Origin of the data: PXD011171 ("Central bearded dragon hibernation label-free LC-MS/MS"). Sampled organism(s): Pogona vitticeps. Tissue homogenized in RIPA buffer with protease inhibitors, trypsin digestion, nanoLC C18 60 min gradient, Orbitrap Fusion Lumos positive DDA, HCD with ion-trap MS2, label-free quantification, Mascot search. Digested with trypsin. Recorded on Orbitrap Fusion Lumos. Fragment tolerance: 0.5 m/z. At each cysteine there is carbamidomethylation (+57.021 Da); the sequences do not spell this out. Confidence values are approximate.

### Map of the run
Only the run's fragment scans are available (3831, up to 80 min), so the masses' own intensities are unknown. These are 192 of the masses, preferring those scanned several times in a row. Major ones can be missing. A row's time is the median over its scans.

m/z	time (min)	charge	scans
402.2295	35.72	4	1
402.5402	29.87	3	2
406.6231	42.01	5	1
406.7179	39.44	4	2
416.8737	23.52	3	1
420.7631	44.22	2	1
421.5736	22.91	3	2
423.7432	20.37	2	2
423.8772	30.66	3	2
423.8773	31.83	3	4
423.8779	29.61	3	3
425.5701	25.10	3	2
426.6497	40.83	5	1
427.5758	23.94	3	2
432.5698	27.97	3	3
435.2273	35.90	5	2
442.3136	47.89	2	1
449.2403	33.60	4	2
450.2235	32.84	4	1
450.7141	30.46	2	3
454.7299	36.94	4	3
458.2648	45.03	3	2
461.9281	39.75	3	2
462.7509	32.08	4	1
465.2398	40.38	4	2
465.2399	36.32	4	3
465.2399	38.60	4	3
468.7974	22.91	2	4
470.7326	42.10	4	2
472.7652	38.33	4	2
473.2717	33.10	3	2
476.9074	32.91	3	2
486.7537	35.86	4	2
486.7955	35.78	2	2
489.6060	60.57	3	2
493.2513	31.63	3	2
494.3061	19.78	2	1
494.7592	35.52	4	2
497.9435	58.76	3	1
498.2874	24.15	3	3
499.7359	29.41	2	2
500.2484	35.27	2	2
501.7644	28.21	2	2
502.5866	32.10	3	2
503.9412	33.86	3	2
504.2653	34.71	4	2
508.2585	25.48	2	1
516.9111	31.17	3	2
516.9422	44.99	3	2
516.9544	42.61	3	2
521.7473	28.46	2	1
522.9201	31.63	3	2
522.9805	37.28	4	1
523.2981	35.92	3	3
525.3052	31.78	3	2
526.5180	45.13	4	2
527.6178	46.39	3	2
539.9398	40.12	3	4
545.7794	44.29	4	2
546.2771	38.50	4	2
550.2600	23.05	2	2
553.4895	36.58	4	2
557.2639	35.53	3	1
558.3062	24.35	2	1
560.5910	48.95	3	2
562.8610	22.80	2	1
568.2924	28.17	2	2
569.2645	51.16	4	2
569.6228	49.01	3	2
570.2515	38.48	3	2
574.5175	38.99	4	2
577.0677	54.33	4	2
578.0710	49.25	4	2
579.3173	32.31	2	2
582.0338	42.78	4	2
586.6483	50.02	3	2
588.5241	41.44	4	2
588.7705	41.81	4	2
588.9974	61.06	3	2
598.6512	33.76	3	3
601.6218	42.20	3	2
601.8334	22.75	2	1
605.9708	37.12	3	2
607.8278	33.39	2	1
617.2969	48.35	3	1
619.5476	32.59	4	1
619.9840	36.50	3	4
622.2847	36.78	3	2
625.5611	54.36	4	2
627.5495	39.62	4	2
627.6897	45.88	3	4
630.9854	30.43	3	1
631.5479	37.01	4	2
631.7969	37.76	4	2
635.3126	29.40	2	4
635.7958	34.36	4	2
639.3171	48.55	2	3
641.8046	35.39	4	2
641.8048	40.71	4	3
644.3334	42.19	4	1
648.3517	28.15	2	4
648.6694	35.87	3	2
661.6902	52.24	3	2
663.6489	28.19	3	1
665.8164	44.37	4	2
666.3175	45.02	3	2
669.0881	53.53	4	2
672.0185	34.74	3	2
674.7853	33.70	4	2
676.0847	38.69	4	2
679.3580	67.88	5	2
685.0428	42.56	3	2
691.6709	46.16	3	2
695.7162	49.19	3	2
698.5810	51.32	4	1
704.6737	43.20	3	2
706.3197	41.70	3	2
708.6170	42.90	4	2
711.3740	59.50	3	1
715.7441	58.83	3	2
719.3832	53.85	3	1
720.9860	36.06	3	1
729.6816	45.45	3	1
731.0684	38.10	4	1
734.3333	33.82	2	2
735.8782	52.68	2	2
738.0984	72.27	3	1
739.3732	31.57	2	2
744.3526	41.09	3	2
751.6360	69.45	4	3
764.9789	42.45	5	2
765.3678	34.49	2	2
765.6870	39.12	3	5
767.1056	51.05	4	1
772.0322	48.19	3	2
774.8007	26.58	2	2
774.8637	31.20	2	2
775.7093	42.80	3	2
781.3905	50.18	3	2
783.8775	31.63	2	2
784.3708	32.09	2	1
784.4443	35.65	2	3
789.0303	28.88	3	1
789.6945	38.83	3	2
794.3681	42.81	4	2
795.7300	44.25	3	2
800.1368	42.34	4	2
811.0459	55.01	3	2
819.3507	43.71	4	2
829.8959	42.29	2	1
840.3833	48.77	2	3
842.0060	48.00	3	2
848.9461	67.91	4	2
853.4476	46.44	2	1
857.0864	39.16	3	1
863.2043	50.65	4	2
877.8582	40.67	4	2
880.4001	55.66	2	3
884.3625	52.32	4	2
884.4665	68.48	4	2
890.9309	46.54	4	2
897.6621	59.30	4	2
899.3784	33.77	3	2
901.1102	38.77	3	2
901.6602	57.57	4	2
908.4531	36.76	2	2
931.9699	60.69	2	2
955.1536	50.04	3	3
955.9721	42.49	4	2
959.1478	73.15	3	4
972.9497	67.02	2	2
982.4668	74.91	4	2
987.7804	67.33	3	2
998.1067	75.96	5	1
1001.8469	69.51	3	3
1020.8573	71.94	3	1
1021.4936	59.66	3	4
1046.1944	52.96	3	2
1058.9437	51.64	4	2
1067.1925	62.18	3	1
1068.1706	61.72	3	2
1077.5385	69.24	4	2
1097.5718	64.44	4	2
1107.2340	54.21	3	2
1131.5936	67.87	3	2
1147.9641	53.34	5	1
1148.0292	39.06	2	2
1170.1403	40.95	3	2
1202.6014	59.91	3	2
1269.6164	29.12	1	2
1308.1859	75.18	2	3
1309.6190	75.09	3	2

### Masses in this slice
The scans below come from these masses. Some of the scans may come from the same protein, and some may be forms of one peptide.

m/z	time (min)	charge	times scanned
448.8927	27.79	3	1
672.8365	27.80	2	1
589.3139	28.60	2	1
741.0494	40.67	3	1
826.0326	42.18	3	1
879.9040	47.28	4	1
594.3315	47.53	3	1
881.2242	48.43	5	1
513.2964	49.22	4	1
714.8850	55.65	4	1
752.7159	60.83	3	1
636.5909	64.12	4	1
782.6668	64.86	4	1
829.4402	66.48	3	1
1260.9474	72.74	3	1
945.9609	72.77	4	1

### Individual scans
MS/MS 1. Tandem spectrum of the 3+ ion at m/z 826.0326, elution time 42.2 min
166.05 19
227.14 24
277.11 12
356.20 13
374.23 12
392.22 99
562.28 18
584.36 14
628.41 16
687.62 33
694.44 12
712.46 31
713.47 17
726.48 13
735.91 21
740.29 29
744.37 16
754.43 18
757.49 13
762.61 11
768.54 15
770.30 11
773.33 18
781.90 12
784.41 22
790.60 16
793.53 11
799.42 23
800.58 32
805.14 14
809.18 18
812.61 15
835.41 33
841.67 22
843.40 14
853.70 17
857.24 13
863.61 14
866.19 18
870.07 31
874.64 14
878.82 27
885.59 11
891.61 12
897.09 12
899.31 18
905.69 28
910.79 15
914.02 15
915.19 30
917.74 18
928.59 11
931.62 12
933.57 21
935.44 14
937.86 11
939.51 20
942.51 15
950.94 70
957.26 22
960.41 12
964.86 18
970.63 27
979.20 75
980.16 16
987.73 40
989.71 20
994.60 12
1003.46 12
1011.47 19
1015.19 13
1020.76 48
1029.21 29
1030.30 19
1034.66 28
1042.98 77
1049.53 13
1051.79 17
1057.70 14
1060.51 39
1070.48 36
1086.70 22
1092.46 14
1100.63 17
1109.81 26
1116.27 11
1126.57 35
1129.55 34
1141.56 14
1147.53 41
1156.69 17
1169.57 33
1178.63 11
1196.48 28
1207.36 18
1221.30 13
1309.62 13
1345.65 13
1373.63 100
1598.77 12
Ranked matches: {"TNFHQRFESPEPQASAEQPEM[+15.9949]": "confident"}
Assigned peaks: y1 +M[+15.9949] at 166.05, y3 +PE at 392.22, y18++ at 1057.70, b5 at 628.41, b6 +R at 784.41, b8 +FE at 1060.51, b9 +S at 1147.53, b11 +PE at 1373.63, b11++ at 687.62, b12++ +P at 735.91, b13 +Q at 1598.77, b14++ +A at 835.41, b15++ +S at 878.82, b17++ +AE at 979.20, b18++ +Q at 1042.98, y2-H2O at 277.11, b9-H2O at 1129.55, b15-H2O++ at 870.07

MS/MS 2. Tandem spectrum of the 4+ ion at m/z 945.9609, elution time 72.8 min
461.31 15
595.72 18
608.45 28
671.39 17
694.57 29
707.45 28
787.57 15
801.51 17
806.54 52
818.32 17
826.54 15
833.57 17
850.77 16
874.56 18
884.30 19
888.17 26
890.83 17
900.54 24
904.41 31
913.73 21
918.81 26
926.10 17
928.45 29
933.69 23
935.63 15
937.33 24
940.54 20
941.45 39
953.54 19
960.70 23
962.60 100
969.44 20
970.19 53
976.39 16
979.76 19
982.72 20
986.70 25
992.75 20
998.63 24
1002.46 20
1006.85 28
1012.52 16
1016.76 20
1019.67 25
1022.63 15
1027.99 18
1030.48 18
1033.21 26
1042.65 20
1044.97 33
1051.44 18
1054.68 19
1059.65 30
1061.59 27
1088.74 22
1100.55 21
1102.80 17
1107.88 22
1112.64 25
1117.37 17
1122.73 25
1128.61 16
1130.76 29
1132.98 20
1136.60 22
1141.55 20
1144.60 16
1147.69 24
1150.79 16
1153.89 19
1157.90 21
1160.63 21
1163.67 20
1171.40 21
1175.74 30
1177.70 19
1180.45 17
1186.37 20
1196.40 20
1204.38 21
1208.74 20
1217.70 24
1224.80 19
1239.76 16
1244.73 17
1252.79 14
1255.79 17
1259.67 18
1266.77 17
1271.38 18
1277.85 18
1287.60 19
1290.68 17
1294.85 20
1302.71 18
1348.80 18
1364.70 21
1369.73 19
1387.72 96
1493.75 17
Ranked matches: {"NVQAEEMVEFSSGLKGMSLNLEPDNVGVVVFGNDR": "confident"}
Assigned peaks: y4 at 461.31, y5 +F at 608.45, y6 +V at 707.45, y7 +V at 806.54, y9 +GV at 962.60, y10 +V at 1061.59, y11 +N at 1175.74, y12 +D at 1290.68, y13 +P at 1387.72, y21++ at 1130.76, y25++ at 1302.71, b6 at 671.39, b9 +MVE at 1030.48, b10 +F at 1177.70, b19++ at 1019.67, b9-H2O at 1012.52, b10-NH3 at 1160.63, prec-H2O++++ at 941.45

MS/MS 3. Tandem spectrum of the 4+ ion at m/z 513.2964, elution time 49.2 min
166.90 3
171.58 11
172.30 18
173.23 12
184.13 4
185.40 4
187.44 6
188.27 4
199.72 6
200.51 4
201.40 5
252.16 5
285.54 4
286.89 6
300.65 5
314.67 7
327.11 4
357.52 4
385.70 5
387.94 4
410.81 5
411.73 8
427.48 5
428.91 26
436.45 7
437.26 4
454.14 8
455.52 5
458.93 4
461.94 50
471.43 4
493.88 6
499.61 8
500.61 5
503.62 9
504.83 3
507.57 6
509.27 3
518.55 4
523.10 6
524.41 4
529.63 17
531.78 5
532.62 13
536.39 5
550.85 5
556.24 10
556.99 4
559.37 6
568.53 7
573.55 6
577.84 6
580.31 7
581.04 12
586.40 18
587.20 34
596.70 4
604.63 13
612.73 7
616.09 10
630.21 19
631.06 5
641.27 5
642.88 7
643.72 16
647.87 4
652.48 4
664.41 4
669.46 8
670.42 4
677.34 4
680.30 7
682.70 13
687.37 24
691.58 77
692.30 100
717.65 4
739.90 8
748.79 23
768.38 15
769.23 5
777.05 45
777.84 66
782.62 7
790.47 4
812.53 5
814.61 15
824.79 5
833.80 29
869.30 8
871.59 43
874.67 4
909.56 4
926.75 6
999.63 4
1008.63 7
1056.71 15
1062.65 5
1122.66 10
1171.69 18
Ranked matches: {"VVDALGNPIDGKGPITSKLR": "confident"}
Assigned peaks: y7 at 814.61, y8 +G at 871.59, y9 +K at 999.63, y10 +G at 1056.71, y11 +D at 1171.69, y13++ +PI at 691.58, y14++ +N at 748.79, y14+++ at 499.61, y15++ +G at 777.05, y16++ +L at 833.80, y16+++ at 556.24, y18++ +DA at 926.75, b7 at 669.46, y13-H2O++ at 682.70, y11++ or y5-H2O at 586.40, b7 M+1 at 670.42

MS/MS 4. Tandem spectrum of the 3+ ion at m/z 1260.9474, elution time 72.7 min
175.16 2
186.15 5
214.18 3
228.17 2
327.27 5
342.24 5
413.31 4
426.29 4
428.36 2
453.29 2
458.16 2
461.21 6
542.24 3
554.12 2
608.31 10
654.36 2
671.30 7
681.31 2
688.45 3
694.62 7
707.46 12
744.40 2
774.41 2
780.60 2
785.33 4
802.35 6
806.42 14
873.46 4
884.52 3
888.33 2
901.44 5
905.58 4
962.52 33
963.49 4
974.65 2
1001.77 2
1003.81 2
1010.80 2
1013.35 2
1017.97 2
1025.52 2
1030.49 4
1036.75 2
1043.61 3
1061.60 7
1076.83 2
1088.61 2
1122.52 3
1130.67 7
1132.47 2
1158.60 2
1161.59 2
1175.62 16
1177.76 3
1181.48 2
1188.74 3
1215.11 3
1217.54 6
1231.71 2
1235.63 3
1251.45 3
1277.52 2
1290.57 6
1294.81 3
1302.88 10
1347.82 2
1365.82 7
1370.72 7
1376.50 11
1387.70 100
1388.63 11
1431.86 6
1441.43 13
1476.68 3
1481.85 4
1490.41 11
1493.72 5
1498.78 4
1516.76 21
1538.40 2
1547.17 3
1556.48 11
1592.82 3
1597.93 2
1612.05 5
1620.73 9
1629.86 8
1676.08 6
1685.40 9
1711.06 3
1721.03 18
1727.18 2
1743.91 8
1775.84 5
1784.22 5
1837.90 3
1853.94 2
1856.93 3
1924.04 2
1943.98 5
Same neutral mass as scan 2, at another charge and at about the same time. The peaks in common include that scan's y7, y9, y10, y11, y12, y13, y21++ and y25++.
Ranked matches: {"NVQAEEMVEFSSGLKGMSLNLEPDNVGVVVFGNDR": "confident"}
Assigned peaks: y1 +R at 175.16, y4 +GND at 461.21, y5 +F at 608.31, y6 +V at 707.46, y7 +V at 806.42, y8 +V at 905.58, y8++ at 453.29, y9 +G at 962.52, y10 +V at 1061.60, y11 +N at 1175.62, y12 +D at 1290.57, y13 +P at 1387.70, y14 +E at 1516.76, y15 +L at 1629.86, y16 +N at 1743.91, y17 +L at 1856.93, y18 +S at 1943.98, y21++ +KGM at 1130.67, y25++ at 1302.88, y26++ +F at 1376.50, y28++ +VE at 1490.41, y30++ +EM at 1620.73, b2 +NV at 214.18, b3 +Q at 342.24, b4 +A at 413.31, b5 +E at 542.24, b6 +E at 671.30, b7 +M at 802.35, b8 +V at 901.44, b9 +E at 1030.49, b17 at 1837.90, y10-H2O at 1043.61, y13-NH3 at 1370.72, y14-H2O at 1498.78, b6-NH3 at 654.36, b7-NH3 at 785.33, b9-NH3 at 1013.35, a2 at 186.15, a8 at 873.46, a14 at 1493.72, y9 M+1 at 963.49, y13 M+1 at 1388.63

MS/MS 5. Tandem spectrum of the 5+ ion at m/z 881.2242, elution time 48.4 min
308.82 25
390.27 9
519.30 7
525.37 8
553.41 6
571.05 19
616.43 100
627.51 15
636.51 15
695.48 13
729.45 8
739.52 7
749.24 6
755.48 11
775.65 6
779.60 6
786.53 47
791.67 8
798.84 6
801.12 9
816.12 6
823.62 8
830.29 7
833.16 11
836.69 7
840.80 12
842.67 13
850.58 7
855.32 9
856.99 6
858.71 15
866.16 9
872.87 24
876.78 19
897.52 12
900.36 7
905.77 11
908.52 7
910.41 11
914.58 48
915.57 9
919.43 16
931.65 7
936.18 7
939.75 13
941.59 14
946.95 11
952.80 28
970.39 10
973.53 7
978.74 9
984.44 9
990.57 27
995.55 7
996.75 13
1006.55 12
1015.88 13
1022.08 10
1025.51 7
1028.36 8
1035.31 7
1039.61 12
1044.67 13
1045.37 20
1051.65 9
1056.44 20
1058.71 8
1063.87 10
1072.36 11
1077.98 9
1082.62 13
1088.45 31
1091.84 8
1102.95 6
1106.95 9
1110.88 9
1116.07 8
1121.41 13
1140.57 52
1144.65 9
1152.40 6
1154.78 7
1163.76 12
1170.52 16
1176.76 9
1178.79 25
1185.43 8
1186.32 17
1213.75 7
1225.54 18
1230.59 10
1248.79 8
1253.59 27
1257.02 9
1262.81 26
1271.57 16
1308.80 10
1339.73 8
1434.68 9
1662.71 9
Ranked matches: {"SLTNHSDWDNTYLDIEKPKEHPADKQAQPEQGLPEASGR": "confident"}
Assigned peaks: y4 at 390.27, y5 +E at 519.30, y6 +P at 616.43, y6++ at 308.82, y7 +L at 729.45, y8 +G at 786.53, y9 +Q at 914.58, y11 +PE at 1140.57, y11++ at 571.05, y13 +AQ at 1339.73, y24+++ at 876.78, y27+++ +LDI at 990.57, y31+++ at 1154.78, b5 at 553.41, b7 +SD at 755.48, b8 +W at 941.59, b9 +D at 1056.44, b10 +N at 1170.52, b11 +T at 1271.57, b11++ at 636.51, b12 +Y at 1434.68, b14 +LD at 1662.71, b21++ at 1262.81, b26+++ at 1022.08, b28+++ +AQ at 1088.45, b32+++ at 1225.54, y9-NH3 at 897.52, y10-H2O at 1025.51, b10-H2O at 1152.40, a5 at 525.37, y26+++ or b16++ at 952.80, b11-H2O or b21-H2O++ at 1253.59, y9 M+1 at 915.57

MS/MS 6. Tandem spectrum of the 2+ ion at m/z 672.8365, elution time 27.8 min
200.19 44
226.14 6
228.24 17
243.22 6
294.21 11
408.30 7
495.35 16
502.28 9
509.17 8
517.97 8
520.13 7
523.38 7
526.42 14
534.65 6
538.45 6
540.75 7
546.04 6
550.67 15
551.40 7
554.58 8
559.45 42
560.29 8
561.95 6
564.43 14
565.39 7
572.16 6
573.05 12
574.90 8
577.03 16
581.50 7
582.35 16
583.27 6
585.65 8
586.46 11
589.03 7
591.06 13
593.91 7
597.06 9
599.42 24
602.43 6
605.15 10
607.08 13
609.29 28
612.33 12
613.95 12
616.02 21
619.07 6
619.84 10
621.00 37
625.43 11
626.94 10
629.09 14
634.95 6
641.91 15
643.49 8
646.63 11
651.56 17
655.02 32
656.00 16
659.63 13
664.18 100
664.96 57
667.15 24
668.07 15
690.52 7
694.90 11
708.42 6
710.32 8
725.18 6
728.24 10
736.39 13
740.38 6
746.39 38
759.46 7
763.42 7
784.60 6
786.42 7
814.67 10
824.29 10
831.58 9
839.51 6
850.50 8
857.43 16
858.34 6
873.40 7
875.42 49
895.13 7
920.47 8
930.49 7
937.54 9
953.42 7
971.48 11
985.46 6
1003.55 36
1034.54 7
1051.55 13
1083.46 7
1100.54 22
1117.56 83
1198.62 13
Ranked matches: {"NINKEHNSNFK": "confident"}
Assigned peaks: y2 +FK at 294.21, y3 +N at 408.30, y4 +S at 495.35, y5 +N at 609.29, y6 +H at 746.39, y7 +E at 875.42, y8 +K at 1003.55, y8++ at 502.28, y9 +N at 1117.56, y9++ at 559.45, y10++ +I at 616.02, b2 +NI at 228.24, b5 +NKE at 599.42, b6 +H at 736.39, b7 +N at 850.50, b8 +S at 937.54, b9 +N at 1051.55, b9++ at 526.42, b10 +F at 1198.62, y7-H2O at 857.43, y8-H2O at 985.46, y9-NH3 at 1100.54, b5-NH3 at 582.35, b8-NH3 at 920.47, b9-NH3 at 1034.54, a2 at 200.19, a6 at 708.42, prec-H2O++ at 664.18, b5-NH3 M+1 at 583.27

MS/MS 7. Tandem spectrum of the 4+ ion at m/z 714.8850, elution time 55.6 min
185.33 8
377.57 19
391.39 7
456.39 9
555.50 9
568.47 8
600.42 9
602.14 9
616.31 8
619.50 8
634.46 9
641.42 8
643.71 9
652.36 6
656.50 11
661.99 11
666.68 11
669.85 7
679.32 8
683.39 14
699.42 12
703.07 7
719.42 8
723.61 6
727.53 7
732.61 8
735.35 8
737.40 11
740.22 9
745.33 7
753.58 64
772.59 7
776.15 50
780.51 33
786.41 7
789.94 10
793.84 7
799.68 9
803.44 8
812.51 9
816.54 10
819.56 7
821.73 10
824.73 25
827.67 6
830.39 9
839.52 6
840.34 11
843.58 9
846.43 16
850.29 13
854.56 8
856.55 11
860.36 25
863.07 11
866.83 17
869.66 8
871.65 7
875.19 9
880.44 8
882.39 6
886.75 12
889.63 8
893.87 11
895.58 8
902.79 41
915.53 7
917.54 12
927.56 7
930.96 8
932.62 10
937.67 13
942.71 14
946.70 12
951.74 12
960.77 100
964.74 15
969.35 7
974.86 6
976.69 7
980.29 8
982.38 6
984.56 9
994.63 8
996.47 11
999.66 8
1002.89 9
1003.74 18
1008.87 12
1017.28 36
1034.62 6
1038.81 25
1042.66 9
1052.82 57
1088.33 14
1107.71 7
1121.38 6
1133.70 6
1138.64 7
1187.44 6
Ranked matches: {"TYEIRRFSTPAPMPASGGLAPTVLAPR": "confident"}
Assigned peaks: y4 at 456.39, y5 +V at 555.50, y6 +T at 656.50, y7 +P at 753.58, y7++ at 377.57, y9 +LA at 937.67, y10 +G at 994.63, y12 +SG at 1138.64, y15++ +MPA at 719.42, y17++ +AP at 803.44, y19++ +TP at 902.79, b6 at 819.56, b11++ at 661.99, b13++ +PM at 776.15, b15++ +PA at 860.36, b18++ +SGG at 960.77, b19++ +L at 1017.28, b20++ +A at 1052.82, y10-H2O at 976.69, y11-NH3 at 1034.62, b18-H2O++ at 951.74, y8 or b14++ at 824.73

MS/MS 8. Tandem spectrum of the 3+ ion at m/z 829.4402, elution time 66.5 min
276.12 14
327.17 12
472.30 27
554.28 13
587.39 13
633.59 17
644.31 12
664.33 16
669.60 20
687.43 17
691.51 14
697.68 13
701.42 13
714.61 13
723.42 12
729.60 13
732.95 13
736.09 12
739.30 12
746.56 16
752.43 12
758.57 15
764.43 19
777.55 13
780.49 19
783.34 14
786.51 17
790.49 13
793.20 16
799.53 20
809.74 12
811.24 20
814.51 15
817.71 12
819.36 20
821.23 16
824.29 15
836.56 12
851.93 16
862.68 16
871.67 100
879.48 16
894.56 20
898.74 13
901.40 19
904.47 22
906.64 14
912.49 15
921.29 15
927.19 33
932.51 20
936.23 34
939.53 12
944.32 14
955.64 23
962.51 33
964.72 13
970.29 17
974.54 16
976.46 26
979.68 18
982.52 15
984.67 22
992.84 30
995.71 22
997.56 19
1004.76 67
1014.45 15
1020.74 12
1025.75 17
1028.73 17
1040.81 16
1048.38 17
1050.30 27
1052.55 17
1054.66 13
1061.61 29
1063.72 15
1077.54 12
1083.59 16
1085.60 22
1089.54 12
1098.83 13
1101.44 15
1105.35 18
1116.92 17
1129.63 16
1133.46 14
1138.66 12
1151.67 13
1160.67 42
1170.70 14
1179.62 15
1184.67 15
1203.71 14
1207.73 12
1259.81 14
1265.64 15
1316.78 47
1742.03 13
Ranked matches: {"GMSLNLEPDNVGVVVFGNDRLIK": "confident"}
Assigned peaks: y5 at 644.31, y6 +N at 758.57, y8 +FG at 962.51, y9 +V at 1061.61, y10 +V at 1160.67, y11 +V at 1259.81, y12 +G at 1316.78, y16 at 1742.03, y16++ at 871.67, y17++ +E at 936.23, y18++ +L at 992.84, b3 +GMS at 276.12, b16++ at 836.56, b19++ +GND at 979.68, y17-H2O++ at 927.19, b22++ or b11 at 1170.70

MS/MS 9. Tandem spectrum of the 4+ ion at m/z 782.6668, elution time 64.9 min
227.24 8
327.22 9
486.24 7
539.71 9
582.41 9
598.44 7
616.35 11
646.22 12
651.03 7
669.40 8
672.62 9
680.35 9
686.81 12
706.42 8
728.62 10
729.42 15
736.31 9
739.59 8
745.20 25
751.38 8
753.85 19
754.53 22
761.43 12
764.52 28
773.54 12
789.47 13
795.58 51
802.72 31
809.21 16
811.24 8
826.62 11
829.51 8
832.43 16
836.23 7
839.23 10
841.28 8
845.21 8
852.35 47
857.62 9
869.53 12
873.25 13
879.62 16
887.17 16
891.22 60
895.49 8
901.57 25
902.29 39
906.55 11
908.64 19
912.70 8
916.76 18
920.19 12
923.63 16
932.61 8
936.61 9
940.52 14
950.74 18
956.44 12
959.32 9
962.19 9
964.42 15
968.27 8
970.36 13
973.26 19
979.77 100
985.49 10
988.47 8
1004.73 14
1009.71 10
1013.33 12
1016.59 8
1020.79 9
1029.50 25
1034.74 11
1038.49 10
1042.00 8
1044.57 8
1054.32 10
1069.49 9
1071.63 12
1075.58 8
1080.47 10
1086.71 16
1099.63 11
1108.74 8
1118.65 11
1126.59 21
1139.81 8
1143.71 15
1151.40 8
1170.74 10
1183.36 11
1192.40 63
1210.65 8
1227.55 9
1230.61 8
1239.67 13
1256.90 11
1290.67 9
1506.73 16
Compared with scan 8, this peptide measures about 641.34 Da heavier. Recurring here: that scan's b16++. Shifted by that mass, divided by the ion's charge: scan 8's y16++ to 1192.40 (y22++ here), y17++ to 1256.90 (y23++ here).
Ranked matches: {"GMSLNLEPDNVGVVVFGNDRLIKEGDIVK": "fairly confident"}
Assigned peaks: y14++ at 802.72, y15++ +V at 852.35, y21++ at 1143.71, y22++ +P at 1192.40, y22+++ at 795.58, y23++ +E at 1256.90, b6 at 616.35, b7 +E at 745.20, b10 +PDN at 1071.63, b12 +VG at 1227.55, b16++ at 836.23, b5-NH3 at 486.24, b6-H2O at 598.44, y8 or y16++ at 901.57, y18++ or b19++ at 979.77, y10 or b22++ at 1170.74

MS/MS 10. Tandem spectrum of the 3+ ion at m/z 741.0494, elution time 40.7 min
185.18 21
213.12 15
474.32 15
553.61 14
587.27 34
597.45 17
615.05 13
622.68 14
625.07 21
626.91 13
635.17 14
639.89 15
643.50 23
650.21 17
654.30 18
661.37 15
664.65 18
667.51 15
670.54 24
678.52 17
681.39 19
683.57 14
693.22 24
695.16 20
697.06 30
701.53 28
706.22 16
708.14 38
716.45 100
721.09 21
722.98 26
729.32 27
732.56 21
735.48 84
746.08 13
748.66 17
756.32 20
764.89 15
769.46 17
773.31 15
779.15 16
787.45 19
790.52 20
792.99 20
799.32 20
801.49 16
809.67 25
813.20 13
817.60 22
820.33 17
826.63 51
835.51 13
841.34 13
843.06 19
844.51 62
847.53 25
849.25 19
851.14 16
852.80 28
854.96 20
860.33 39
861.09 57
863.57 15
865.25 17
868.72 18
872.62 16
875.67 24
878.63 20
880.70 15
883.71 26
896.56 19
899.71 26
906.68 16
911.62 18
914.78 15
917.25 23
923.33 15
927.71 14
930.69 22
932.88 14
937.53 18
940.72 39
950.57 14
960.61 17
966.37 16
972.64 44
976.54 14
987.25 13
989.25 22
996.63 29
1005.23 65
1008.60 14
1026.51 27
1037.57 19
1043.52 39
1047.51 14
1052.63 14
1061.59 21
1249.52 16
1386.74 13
Ranked matches: {"VLELDHKNTQAQQELNNAR": "confident"}
Assigned peaks: y4 at 474.32, y5 +L at 587.27, y6 +E at 716.45, y7 +Q at 844.51, y8 +Q at 972.64, y9 +A at 1043.52, y12 +NTQ at 1386.74, y14++ +HK at 826.63, y16++ +LD at 940.72, y17++ +E at 1005.23, y18++ +L at 1061.59, y18+++ at 708.14, b2 +VL at 213.12, b7 at 835.51, a2 at 185.18, prec-H2O+++ at 735.48

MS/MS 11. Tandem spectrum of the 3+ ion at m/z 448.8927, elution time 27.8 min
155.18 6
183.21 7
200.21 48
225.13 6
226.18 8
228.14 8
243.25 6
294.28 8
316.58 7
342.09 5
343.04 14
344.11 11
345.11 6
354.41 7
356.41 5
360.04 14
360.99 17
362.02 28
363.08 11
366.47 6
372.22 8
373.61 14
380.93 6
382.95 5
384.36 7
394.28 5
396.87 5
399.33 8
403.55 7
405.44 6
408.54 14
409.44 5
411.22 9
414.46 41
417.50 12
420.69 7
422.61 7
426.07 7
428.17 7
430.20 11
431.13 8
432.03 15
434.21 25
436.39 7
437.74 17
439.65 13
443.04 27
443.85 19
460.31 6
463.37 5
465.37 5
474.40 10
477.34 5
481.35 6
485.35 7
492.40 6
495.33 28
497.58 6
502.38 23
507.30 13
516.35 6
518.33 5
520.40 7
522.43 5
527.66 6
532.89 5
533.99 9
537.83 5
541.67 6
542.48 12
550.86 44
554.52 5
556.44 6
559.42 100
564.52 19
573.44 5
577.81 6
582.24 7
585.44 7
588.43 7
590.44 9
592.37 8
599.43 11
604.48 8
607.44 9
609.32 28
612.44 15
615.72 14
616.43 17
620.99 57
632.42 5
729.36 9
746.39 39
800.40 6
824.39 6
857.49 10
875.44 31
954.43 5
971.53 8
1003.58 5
Same neutral mass as scan 6, at another charge and at about the same time. The peaks in common include scan 6's y4, y5, y6, y7, y8, y8++, y9++ and y10++.
Ranked matches: {"NINKEHNSNFK": "confident"}
Assigned peaks: y2 +FK at 294.28, y4 +SN at 495.33, y5 +N at 609.32, y6 +H at 746.39, y7 +E at 875.44, y8 +K at 1003.58, y8++ at 502.38, y9++ +N at 559.42, y10++ +I at 615.72, y10+++ at 411.22, b2 +NI at 228.14, b5 +NKE at 599.43, y6-NH3 at 729.36, a2 at 200.21, y6++ or y9+++ at 373.61, prec-H2O+++ at 443.04

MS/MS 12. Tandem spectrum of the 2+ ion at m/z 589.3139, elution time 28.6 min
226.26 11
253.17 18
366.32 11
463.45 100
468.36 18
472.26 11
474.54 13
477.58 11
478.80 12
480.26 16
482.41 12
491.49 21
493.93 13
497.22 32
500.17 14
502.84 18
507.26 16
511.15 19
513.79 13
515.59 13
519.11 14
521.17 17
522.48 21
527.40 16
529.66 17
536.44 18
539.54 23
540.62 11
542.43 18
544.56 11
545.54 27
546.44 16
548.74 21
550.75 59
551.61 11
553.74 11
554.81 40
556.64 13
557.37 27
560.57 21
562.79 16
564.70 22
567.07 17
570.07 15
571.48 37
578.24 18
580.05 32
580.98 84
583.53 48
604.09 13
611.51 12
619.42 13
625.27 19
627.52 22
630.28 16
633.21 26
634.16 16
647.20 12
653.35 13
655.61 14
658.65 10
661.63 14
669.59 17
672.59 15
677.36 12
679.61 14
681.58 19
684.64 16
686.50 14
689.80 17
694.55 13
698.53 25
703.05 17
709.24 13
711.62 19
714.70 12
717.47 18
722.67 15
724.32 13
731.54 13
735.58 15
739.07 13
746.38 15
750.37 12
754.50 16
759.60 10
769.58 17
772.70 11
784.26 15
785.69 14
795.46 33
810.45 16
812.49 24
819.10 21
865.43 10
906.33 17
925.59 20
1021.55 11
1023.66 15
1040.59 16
Ranked matches: {"HDINAGAARPR": "confident"}
Assigned peaks: y6 at 627.52, y7 +A at 698.53, y8 +N at 812.49, y9 +I at 925.59, y9++ at 463.45, y10 +D at 1040.59, b2 +HD at 253.17, b3 +I at 366.32, b4 +N at 480.26, b8 at 750.37, prec-H2O++ at 580.05

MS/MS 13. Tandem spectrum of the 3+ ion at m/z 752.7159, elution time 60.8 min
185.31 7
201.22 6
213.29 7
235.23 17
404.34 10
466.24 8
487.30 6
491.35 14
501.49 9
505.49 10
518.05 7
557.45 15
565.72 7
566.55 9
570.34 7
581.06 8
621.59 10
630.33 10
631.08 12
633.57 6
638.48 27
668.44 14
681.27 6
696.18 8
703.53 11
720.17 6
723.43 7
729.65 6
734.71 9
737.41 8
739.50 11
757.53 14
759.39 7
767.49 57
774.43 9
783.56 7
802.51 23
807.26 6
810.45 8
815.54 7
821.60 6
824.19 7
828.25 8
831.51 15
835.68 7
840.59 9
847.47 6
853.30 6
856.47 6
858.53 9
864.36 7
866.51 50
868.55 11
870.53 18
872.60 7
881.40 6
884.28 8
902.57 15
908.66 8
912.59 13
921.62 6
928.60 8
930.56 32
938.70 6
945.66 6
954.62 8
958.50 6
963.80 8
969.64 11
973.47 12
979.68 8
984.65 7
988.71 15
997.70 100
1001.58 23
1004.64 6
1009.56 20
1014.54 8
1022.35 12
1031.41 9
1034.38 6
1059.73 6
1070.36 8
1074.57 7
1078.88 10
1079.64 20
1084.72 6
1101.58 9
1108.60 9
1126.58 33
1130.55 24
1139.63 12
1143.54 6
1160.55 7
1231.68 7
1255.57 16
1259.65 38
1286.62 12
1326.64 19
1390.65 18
Ranked matches: {"VYGLRNVQAEEMVEFSSGLK": "confident"}
Assigned peaks: y4 at 404.34, y5 +S at 491.35, y6 +F at 638.48, y7 +E at 767.49, y8 +V at 866.51, y10 +EM at 1126.58, y11 +E at 1255.57, y12 +A at 1326.64, y18++ at 997.70, b6 at 703.53, b7 +V at 802.51, b8 +Q at 930.56, b9 +A at 1001.58, b9++ at 501.49, b10 +E at 1130.55, b11 +E at 1259.65, b11++ at 630.33, b12 +M at 1390.65, y10-H2O at 1108.60, y18-H2O++ at 988.71, b9-NH3 at 984.65, b11-H2O++ at 621.59, a2 at 235.23, a8 at 902.57, b8-H2O or y16++ at 912.59

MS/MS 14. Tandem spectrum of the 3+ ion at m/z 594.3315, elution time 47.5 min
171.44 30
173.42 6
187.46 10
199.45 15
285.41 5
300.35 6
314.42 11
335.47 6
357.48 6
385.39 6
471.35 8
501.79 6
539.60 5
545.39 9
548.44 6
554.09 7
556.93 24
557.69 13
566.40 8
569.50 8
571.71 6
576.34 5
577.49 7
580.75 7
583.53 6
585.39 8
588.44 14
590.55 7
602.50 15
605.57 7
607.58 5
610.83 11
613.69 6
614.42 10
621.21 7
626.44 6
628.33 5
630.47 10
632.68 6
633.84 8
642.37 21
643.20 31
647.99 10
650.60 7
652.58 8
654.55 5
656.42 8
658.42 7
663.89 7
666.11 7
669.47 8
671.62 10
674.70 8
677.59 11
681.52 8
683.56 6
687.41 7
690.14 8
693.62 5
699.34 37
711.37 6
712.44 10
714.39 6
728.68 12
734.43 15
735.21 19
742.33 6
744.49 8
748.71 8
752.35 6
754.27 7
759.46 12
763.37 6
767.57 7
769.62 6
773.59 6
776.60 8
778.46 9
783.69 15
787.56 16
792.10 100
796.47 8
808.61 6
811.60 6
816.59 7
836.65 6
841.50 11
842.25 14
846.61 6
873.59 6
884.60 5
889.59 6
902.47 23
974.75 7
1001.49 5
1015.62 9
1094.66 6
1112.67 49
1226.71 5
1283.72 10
Relative to scan 3, this peptide measures about 269.18 Da lighter. Recurring here: scan 3's b7. Shifted by that mass, divided by the ion's charge: that scan's y7 to 545.39 (y5 here), y8 to 602.50 (y6 here), y10 to 787.56 (y8 here), y11 to 902.47 (y9 here), y13++ to 556.93 (y11++ here).
Ranked matches: {"VVDALGNPIDGKGPITSK": "confident"}
Assigned peaks: y5 at 545.39, y6 +G at 602.50, y8 +GK at 787.56, y9 +D at 902.47, y10 +I at 1015.62, y11 +P at 1112.67, y11++ at 556.93, y12 +N at 1226.71, y13 +G at 1283.72, y13++ at 642.37, y14++ +L at 699.34, y15++ +A at 734.43, y16++ +D at 792.10, y17++ +V at 841.50, b2 +VV at 199.45, b3 +D at 314.42, b4 +A at 385.39, b7 +LGN at 669.47, b12++ at 590.55, y7-H2O at 712.44, y8-H2O at 769.62, y14-H2O++ at 690.14, prec-H2O+++ at 588.44

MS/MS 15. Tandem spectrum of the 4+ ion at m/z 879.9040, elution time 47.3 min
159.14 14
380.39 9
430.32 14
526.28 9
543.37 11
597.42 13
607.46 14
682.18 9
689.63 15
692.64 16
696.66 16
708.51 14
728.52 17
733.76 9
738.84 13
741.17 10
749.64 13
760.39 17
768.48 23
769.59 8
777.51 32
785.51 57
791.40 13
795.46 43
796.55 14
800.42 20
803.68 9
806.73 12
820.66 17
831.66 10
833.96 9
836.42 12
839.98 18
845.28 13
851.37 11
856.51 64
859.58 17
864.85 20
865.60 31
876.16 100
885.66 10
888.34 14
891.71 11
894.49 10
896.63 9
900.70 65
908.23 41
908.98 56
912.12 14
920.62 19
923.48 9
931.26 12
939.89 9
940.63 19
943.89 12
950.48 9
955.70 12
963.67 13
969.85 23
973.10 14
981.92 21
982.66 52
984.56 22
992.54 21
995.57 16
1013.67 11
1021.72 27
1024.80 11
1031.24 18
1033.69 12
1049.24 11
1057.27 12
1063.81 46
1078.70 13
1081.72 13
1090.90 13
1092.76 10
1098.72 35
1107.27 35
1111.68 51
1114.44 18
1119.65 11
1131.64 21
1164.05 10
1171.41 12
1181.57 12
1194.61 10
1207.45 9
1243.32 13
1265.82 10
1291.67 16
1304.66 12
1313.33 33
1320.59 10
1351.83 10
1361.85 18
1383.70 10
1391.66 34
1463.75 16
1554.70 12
Ranked matches: {"HLENITSPPDSEAYYAETDSDADNIAQEKHR": "confident"}
Assigned peaks: y6 at 768.48, y8 +NI at 995.57, y10 +AD at 1181.57, y12 +SD at 1383.70, y14++ +TD at 800.42, y15++ +E at 864.85, y16++ +A at 900.70, y17++ +Y at 981.92, y18++ +Y at 1063.81, y19++ +A at 1098.72, y21++ +SE at 1207.45, y23++ +PD at 1313.33, y24++ +P at 1361.85, y24+++ at 908.23, b3 +HLE at 380.39, b5 +NI at 607.46, b6 +T at 708.51, b7 +S at 795.46, b12 at 1320.59, b13 +A at 1391.66, b13++ at 696.66, b14 +Y at 1554.70, b15++ +Y at 859.58, b7-H2O at 777.51, y6 M+1 at 769.59, b7 M+1 at 796.55

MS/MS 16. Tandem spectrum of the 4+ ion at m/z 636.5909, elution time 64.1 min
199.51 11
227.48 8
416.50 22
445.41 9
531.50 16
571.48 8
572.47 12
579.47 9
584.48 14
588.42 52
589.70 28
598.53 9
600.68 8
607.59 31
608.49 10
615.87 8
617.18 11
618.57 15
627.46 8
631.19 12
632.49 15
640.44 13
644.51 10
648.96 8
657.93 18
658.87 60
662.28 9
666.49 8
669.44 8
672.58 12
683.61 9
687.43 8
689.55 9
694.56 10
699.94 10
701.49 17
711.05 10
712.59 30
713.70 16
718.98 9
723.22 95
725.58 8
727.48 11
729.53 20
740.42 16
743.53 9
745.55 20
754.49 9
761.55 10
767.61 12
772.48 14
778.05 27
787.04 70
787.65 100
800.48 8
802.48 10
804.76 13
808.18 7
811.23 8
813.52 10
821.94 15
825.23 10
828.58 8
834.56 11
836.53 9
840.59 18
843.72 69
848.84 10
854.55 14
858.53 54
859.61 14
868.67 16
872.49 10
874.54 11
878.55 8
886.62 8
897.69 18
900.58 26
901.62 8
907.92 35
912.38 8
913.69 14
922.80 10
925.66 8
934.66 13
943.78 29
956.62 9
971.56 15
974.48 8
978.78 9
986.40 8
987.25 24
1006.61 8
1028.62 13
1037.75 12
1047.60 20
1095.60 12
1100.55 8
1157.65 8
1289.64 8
Ranked matches: {"ILGADTSAELEETGRVLSIGDGIAR": "confident"}
Assigned peaks: y4 at 416.50, y5 +D at 531.50, y6 +G at 588.42, y7 +I at 701.49, y12++ at 607.59, y13++ +T at 657.93, y15++ +EE at 787.04, y16++ +L at 843.72, y17++ +E at 907.92, y18++ +A at 943.78, y19++ +S at 987.25, y20++ +T at 1037.75, y24+++ at 811.23, b2 +IL at 227.48, b6 at 571.48, b8 +SA at 729.53, b9 +E at 858.53, b10 +L at 971.56, b11 +E at 1100.55, b14++ +ETG at 694.56, b15++ +R at 772.48, b16++ +V at 821.94, b17++ +L at 878.55, y13-H2O++ at 648.96, b7-H2O at 640.44, b9-H2O at 840.59, prec-H2O++++ at 632.49, b9 M+1 at 859.61

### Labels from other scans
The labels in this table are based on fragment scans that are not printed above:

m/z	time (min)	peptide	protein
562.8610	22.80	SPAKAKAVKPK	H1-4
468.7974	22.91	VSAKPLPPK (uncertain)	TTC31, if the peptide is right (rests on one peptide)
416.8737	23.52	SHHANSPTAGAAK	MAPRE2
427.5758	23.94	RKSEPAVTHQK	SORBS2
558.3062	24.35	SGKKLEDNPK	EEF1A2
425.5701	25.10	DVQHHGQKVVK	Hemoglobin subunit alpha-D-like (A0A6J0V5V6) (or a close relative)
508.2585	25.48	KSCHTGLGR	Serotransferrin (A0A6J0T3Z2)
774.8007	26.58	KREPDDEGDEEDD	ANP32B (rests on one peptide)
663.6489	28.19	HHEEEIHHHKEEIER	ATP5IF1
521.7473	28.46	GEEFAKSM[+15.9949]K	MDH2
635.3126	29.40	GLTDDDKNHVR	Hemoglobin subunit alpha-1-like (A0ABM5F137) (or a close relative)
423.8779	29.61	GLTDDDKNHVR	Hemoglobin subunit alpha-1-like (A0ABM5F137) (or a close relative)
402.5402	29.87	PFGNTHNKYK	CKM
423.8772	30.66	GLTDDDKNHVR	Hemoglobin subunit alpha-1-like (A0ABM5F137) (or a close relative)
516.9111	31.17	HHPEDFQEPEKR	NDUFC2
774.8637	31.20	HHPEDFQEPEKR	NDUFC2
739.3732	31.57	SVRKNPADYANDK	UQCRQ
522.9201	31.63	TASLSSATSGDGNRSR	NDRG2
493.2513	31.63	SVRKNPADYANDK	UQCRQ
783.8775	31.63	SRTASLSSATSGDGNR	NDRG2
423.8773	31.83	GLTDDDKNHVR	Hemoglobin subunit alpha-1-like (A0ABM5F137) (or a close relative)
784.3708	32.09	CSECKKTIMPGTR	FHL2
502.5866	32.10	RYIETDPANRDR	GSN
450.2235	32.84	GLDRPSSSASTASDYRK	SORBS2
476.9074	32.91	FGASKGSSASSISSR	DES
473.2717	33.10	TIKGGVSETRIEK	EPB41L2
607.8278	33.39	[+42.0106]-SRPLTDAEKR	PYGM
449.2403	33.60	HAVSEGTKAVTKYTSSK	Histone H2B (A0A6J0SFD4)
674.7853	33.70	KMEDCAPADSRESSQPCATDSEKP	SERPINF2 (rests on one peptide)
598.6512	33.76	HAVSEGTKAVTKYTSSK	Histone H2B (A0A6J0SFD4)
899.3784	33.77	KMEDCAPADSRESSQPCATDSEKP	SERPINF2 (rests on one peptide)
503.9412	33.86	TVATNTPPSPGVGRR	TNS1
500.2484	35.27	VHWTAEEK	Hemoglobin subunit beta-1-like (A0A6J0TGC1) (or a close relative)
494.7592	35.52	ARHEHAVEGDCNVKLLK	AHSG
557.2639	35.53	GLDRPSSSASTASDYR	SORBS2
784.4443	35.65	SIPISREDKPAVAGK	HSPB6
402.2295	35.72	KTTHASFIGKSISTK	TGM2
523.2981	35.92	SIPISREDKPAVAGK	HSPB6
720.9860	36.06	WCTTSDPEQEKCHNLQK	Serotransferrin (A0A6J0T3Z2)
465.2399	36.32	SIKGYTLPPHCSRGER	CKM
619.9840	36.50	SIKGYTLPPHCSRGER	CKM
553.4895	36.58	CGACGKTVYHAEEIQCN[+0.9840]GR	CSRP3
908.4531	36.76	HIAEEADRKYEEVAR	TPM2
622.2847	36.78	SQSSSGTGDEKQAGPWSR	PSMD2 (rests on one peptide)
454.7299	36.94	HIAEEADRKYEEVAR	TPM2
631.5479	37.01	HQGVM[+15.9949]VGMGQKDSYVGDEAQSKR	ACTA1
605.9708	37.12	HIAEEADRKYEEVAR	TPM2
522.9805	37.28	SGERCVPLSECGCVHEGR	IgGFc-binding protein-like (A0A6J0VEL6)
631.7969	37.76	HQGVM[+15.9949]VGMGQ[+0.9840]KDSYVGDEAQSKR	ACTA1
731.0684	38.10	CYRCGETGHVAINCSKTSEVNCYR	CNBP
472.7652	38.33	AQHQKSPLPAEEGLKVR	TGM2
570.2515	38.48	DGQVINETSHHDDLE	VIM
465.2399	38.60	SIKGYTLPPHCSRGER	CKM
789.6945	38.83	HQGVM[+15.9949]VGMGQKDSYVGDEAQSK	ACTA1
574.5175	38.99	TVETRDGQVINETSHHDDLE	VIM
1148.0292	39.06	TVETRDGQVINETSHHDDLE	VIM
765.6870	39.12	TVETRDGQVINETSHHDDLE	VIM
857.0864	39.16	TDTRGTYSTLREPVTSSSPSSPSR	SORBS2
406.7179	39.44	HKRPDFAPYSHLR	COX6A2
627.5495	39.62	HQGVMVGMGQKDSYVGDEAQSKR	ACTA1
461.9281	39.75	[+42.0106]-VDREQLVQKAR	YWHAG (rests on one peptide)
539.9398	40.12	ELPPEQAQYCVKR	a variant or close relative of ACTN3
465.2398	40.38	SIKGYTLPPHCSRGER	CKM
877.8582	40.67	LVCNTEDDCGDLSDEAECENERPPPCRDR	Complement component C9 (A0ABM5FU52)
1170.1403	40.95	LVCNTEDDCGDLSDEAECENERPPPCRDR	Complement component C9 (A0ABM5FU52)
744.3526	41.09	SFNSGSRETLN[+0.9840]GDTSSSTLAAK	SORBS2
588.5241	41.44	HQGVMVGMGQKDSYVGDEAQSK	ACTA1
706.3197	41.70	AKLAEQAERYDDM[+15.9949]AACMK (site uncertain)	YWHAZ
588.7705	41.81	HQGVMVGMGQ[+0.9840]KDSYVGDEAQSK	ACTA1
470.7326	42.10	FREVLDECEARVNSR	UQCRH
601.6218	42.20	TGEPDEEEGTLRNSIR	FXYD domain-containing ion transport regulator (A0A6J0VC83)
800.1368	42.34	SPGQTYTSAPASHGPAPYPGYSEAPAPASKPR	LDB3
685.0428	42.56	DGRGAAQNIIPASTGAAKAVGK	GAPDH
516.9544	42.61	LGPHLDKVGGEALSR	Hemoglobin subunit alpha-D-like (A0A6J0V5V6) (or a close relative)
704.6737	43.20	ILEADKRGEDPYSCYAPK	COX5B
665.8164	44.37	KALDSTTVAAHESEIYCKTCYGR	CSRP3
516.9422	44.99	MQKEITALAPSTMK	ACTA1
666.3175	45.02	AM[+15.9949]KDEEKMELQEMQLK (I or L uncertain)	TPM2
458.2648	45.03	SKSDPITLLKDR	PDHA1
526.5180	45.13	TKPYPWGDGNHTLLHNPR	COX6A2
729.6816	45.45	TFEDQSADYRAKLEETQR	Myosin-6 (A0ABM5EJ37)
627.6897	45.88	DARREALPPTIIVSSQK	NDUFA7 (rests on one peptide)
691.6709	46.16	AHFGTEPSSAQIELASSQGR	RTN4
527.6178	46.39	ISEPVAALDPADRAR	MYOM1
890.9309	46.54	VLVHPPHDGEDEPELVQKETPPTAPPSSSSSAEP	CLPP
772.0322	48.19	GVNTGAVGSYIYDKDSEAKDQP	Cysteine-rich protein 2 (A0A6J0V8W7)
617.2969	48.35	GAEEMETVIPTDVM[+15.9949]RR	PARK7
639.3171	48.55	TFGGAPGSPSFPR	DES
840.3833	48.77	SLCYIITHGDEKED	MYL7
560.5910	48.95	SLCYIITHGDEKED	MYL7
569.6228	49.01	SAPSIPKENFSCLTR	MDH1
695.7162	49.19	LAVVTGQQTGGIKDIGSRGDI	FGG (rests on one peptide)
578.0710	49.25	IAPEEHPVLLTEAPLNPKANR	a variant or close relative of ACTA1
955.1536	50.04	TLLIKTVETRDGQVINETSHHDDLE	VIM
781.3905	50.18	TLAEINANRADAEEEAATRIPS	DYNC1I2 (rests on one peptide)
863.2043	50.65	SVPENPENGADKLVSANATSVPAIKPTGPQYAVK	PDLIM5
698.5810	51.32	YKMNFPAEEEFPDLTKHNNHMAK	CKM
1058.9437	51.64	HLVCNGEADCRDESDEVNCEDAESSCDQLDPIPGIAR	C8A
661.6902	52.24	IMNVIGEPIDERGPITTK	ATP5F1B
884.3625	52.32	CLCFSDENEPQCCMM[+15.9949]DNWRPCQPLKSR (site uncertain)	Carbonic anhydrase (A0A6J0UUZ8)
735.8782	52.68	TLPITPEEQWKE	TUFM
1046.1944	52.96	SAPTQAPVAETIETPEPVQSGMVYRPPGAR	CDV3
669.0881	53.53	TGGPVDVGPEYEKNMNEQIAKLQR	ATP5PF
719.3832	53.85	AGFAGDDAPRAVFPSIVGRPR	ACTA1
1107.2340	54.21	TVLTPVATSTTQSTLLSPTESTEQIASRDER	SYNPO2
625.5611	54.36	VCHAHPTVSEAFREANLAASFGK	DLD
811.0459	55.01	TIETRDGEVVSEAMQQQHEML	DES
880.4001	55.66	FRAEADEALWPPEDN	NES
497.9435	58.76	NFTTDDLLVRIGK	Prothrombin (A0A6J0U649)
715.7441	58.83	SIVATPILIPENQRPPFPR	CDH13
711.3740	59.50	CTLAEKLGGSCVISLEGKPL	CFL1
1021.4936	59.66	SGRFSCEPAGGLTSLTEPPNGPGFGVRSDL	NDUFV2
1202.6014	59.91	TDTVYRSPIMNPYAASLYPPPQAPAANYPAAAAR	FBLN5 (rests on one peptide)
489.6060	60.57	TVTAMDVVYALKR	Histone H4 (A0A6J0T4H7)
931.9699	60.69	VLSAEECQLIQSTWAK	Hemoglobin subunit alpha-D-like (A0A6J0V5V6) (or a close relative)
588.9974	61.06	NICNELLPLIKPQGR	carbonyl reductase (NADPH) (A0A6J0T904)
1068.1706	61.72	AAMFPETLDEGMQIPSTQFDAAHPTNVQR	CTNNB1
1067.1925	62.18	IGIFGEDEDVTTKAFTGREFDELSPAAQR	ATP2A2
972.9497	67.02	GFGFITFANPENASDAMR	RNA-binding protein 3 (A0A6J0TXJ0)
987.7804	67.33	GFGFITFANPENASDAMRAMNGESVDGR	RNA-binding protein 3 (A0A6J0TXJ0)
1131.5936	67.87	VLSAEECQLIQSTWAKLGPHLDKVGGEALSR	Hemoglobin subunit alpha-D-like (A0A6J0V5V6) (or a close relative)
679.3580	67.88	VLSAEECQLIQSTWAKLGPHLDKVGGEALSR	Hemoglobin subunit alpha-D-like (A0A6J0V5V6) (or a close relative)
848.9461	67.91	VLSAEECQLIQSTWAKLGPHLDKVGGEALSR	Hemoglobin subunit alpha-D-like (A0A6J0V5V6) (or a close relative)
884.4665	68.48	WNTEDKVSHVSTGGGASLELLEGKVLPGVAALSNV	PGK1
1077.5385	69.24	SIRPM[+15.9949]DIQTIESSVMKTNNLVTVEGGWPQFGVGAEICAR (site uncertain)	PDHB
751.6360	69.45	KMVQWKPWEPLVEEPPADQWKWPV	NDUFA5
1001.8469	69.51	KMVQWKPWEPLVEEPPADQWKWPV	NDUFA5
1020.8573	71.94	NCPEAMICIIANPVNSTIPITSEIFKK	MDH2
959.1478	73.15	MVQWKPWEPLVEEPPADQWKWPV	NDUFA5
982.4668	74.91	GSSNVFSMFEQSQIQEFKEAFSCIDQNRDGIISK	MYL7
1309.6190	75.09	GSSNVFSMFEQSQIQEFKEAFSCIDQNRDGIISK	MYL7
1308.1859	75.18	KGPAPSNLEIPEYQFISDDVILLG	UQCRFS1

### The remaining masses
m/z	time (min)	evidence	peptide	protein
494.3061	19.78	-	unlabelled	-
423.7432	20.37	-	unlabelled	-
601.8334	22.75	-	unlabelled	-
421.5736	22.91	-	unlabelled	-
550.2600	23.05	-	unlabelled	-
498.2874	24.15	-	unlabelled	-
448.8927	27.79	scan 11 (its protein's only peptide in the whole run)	NINKEHNSNFK	SGCB (rests on one peptide)
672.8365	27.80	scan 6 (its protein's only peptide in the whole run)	NINKEHNSNFK	SGCB (rests on one peptide)
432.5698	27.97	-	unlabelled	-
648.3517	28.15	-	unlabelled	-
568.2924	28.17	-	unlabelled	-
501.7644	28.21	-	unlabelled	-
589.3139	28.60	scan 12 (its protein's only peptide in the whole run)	HDINAGAARPR	EFHD1 (rests on one peptide)
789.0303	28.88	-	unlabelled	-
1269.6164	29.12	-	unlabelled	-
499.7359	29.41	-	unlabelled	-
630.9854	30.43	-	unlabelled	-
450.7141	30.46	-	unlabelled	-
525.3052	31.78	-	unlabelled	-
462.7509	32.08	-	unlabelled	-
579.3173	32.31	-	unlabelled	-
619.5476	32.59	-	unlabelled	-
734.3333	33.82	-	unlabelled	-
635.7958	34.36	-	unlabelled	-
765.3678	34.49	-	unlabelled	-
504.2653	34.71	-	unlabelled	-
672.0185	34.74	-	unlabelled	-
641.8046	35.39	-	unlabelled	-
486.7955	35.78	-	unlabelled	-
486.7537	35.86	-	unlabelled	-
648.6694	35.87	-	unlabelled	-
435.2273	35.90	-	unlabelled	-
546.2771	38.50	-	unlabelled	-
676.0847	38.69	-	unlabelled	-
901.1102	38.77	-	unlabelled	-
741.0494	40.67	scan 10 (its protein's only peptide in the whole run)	VLELDHKNTQAQQELNNAR	DNAJC7 (rests on one peptide)
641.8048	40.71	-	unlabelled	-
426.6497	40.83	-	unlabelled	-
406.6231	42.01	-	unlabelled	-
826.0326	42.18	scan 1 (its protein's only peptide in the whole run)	TNFHQRFESPEPQASAEQPEM[+15.9949]	VPS26A (rests on one peptide)
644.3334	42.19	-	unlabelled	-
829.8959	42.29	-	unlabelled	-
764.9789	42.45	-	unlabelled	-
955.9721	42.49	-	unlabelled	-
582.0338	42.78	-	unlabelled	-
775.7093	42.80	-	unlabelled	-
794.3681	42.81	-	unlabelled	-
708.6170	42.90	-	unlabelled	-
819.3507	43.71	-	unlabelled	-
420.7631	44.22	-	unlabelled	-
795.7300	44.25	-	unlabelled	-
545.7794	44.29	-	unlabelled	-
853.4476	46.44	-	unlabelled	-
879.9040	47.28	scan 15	HLENITSPPDSEAYYAETDSDADNIAQEKHR	SYNPO2L
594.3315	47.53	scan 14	VVDALGNPIDGKGPITSK	ATP5F1A
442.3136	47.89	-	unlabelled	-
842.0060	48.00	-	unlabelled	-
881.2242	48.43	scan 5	SLTNHSDWDNTYLDIEKPKEHPADKQAQPEQGLPEASGR	SYNPO2L
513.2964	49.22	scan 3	VVDALGNPIDGKGPITSKLR	ATP5F1A
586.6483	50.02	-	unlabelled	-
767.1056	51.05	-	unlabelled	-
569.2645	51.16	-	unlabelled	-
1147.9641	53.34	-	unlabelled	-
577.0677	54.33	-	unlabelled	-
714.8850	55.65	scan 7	TYEIRRFSTPAPMPASGGLAPTVLAPR	SYNPO2L
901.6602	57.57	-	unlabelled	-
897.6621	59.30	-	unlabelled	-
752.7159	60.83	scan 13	VYGLRNVQAEEMVEFSSGLK	ATP5F1A
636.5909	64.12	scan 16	ILGADTSAELEETGRVLSIGDGIAR	ATP5F1A
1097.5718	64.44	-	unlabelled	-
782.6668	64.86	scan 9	GMSLNLEPDNVGVVVFGNDRLIKEGDIVK	ATP5F1A
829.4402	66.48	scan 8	GMSLNLEPDNVGVVVFGNDRLIK	ATP5F1A
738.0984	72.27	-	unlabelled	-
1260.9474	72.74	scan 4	NVQAEEMVEFSSGLKGMSLNLEPDNVGVVVFGNDR	ATP5F1A
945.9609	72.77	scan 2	NVQAEEMVEFSSGLKGMSLNLEPDNVGVVVFGNDR	ATP5F1A
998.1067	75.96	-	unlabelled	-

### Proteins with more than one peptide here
- Scans 2, 3, 4, 8, 9, 13, 14 and 16: 7 peptides of ATP synthase subunit alpha (ATP5F1A, A0ABM5FUJ3). These scans cover residues 59-132 and 150-169 of its 553 residues.
- Scans 5, 7 and 15: 3 peptides of Synaptopodin 2-like protein (SYNPO2L, A0A6J0TH30). These scans cover residues 148-178, 395-433 and 963-989 of its 1073 residues.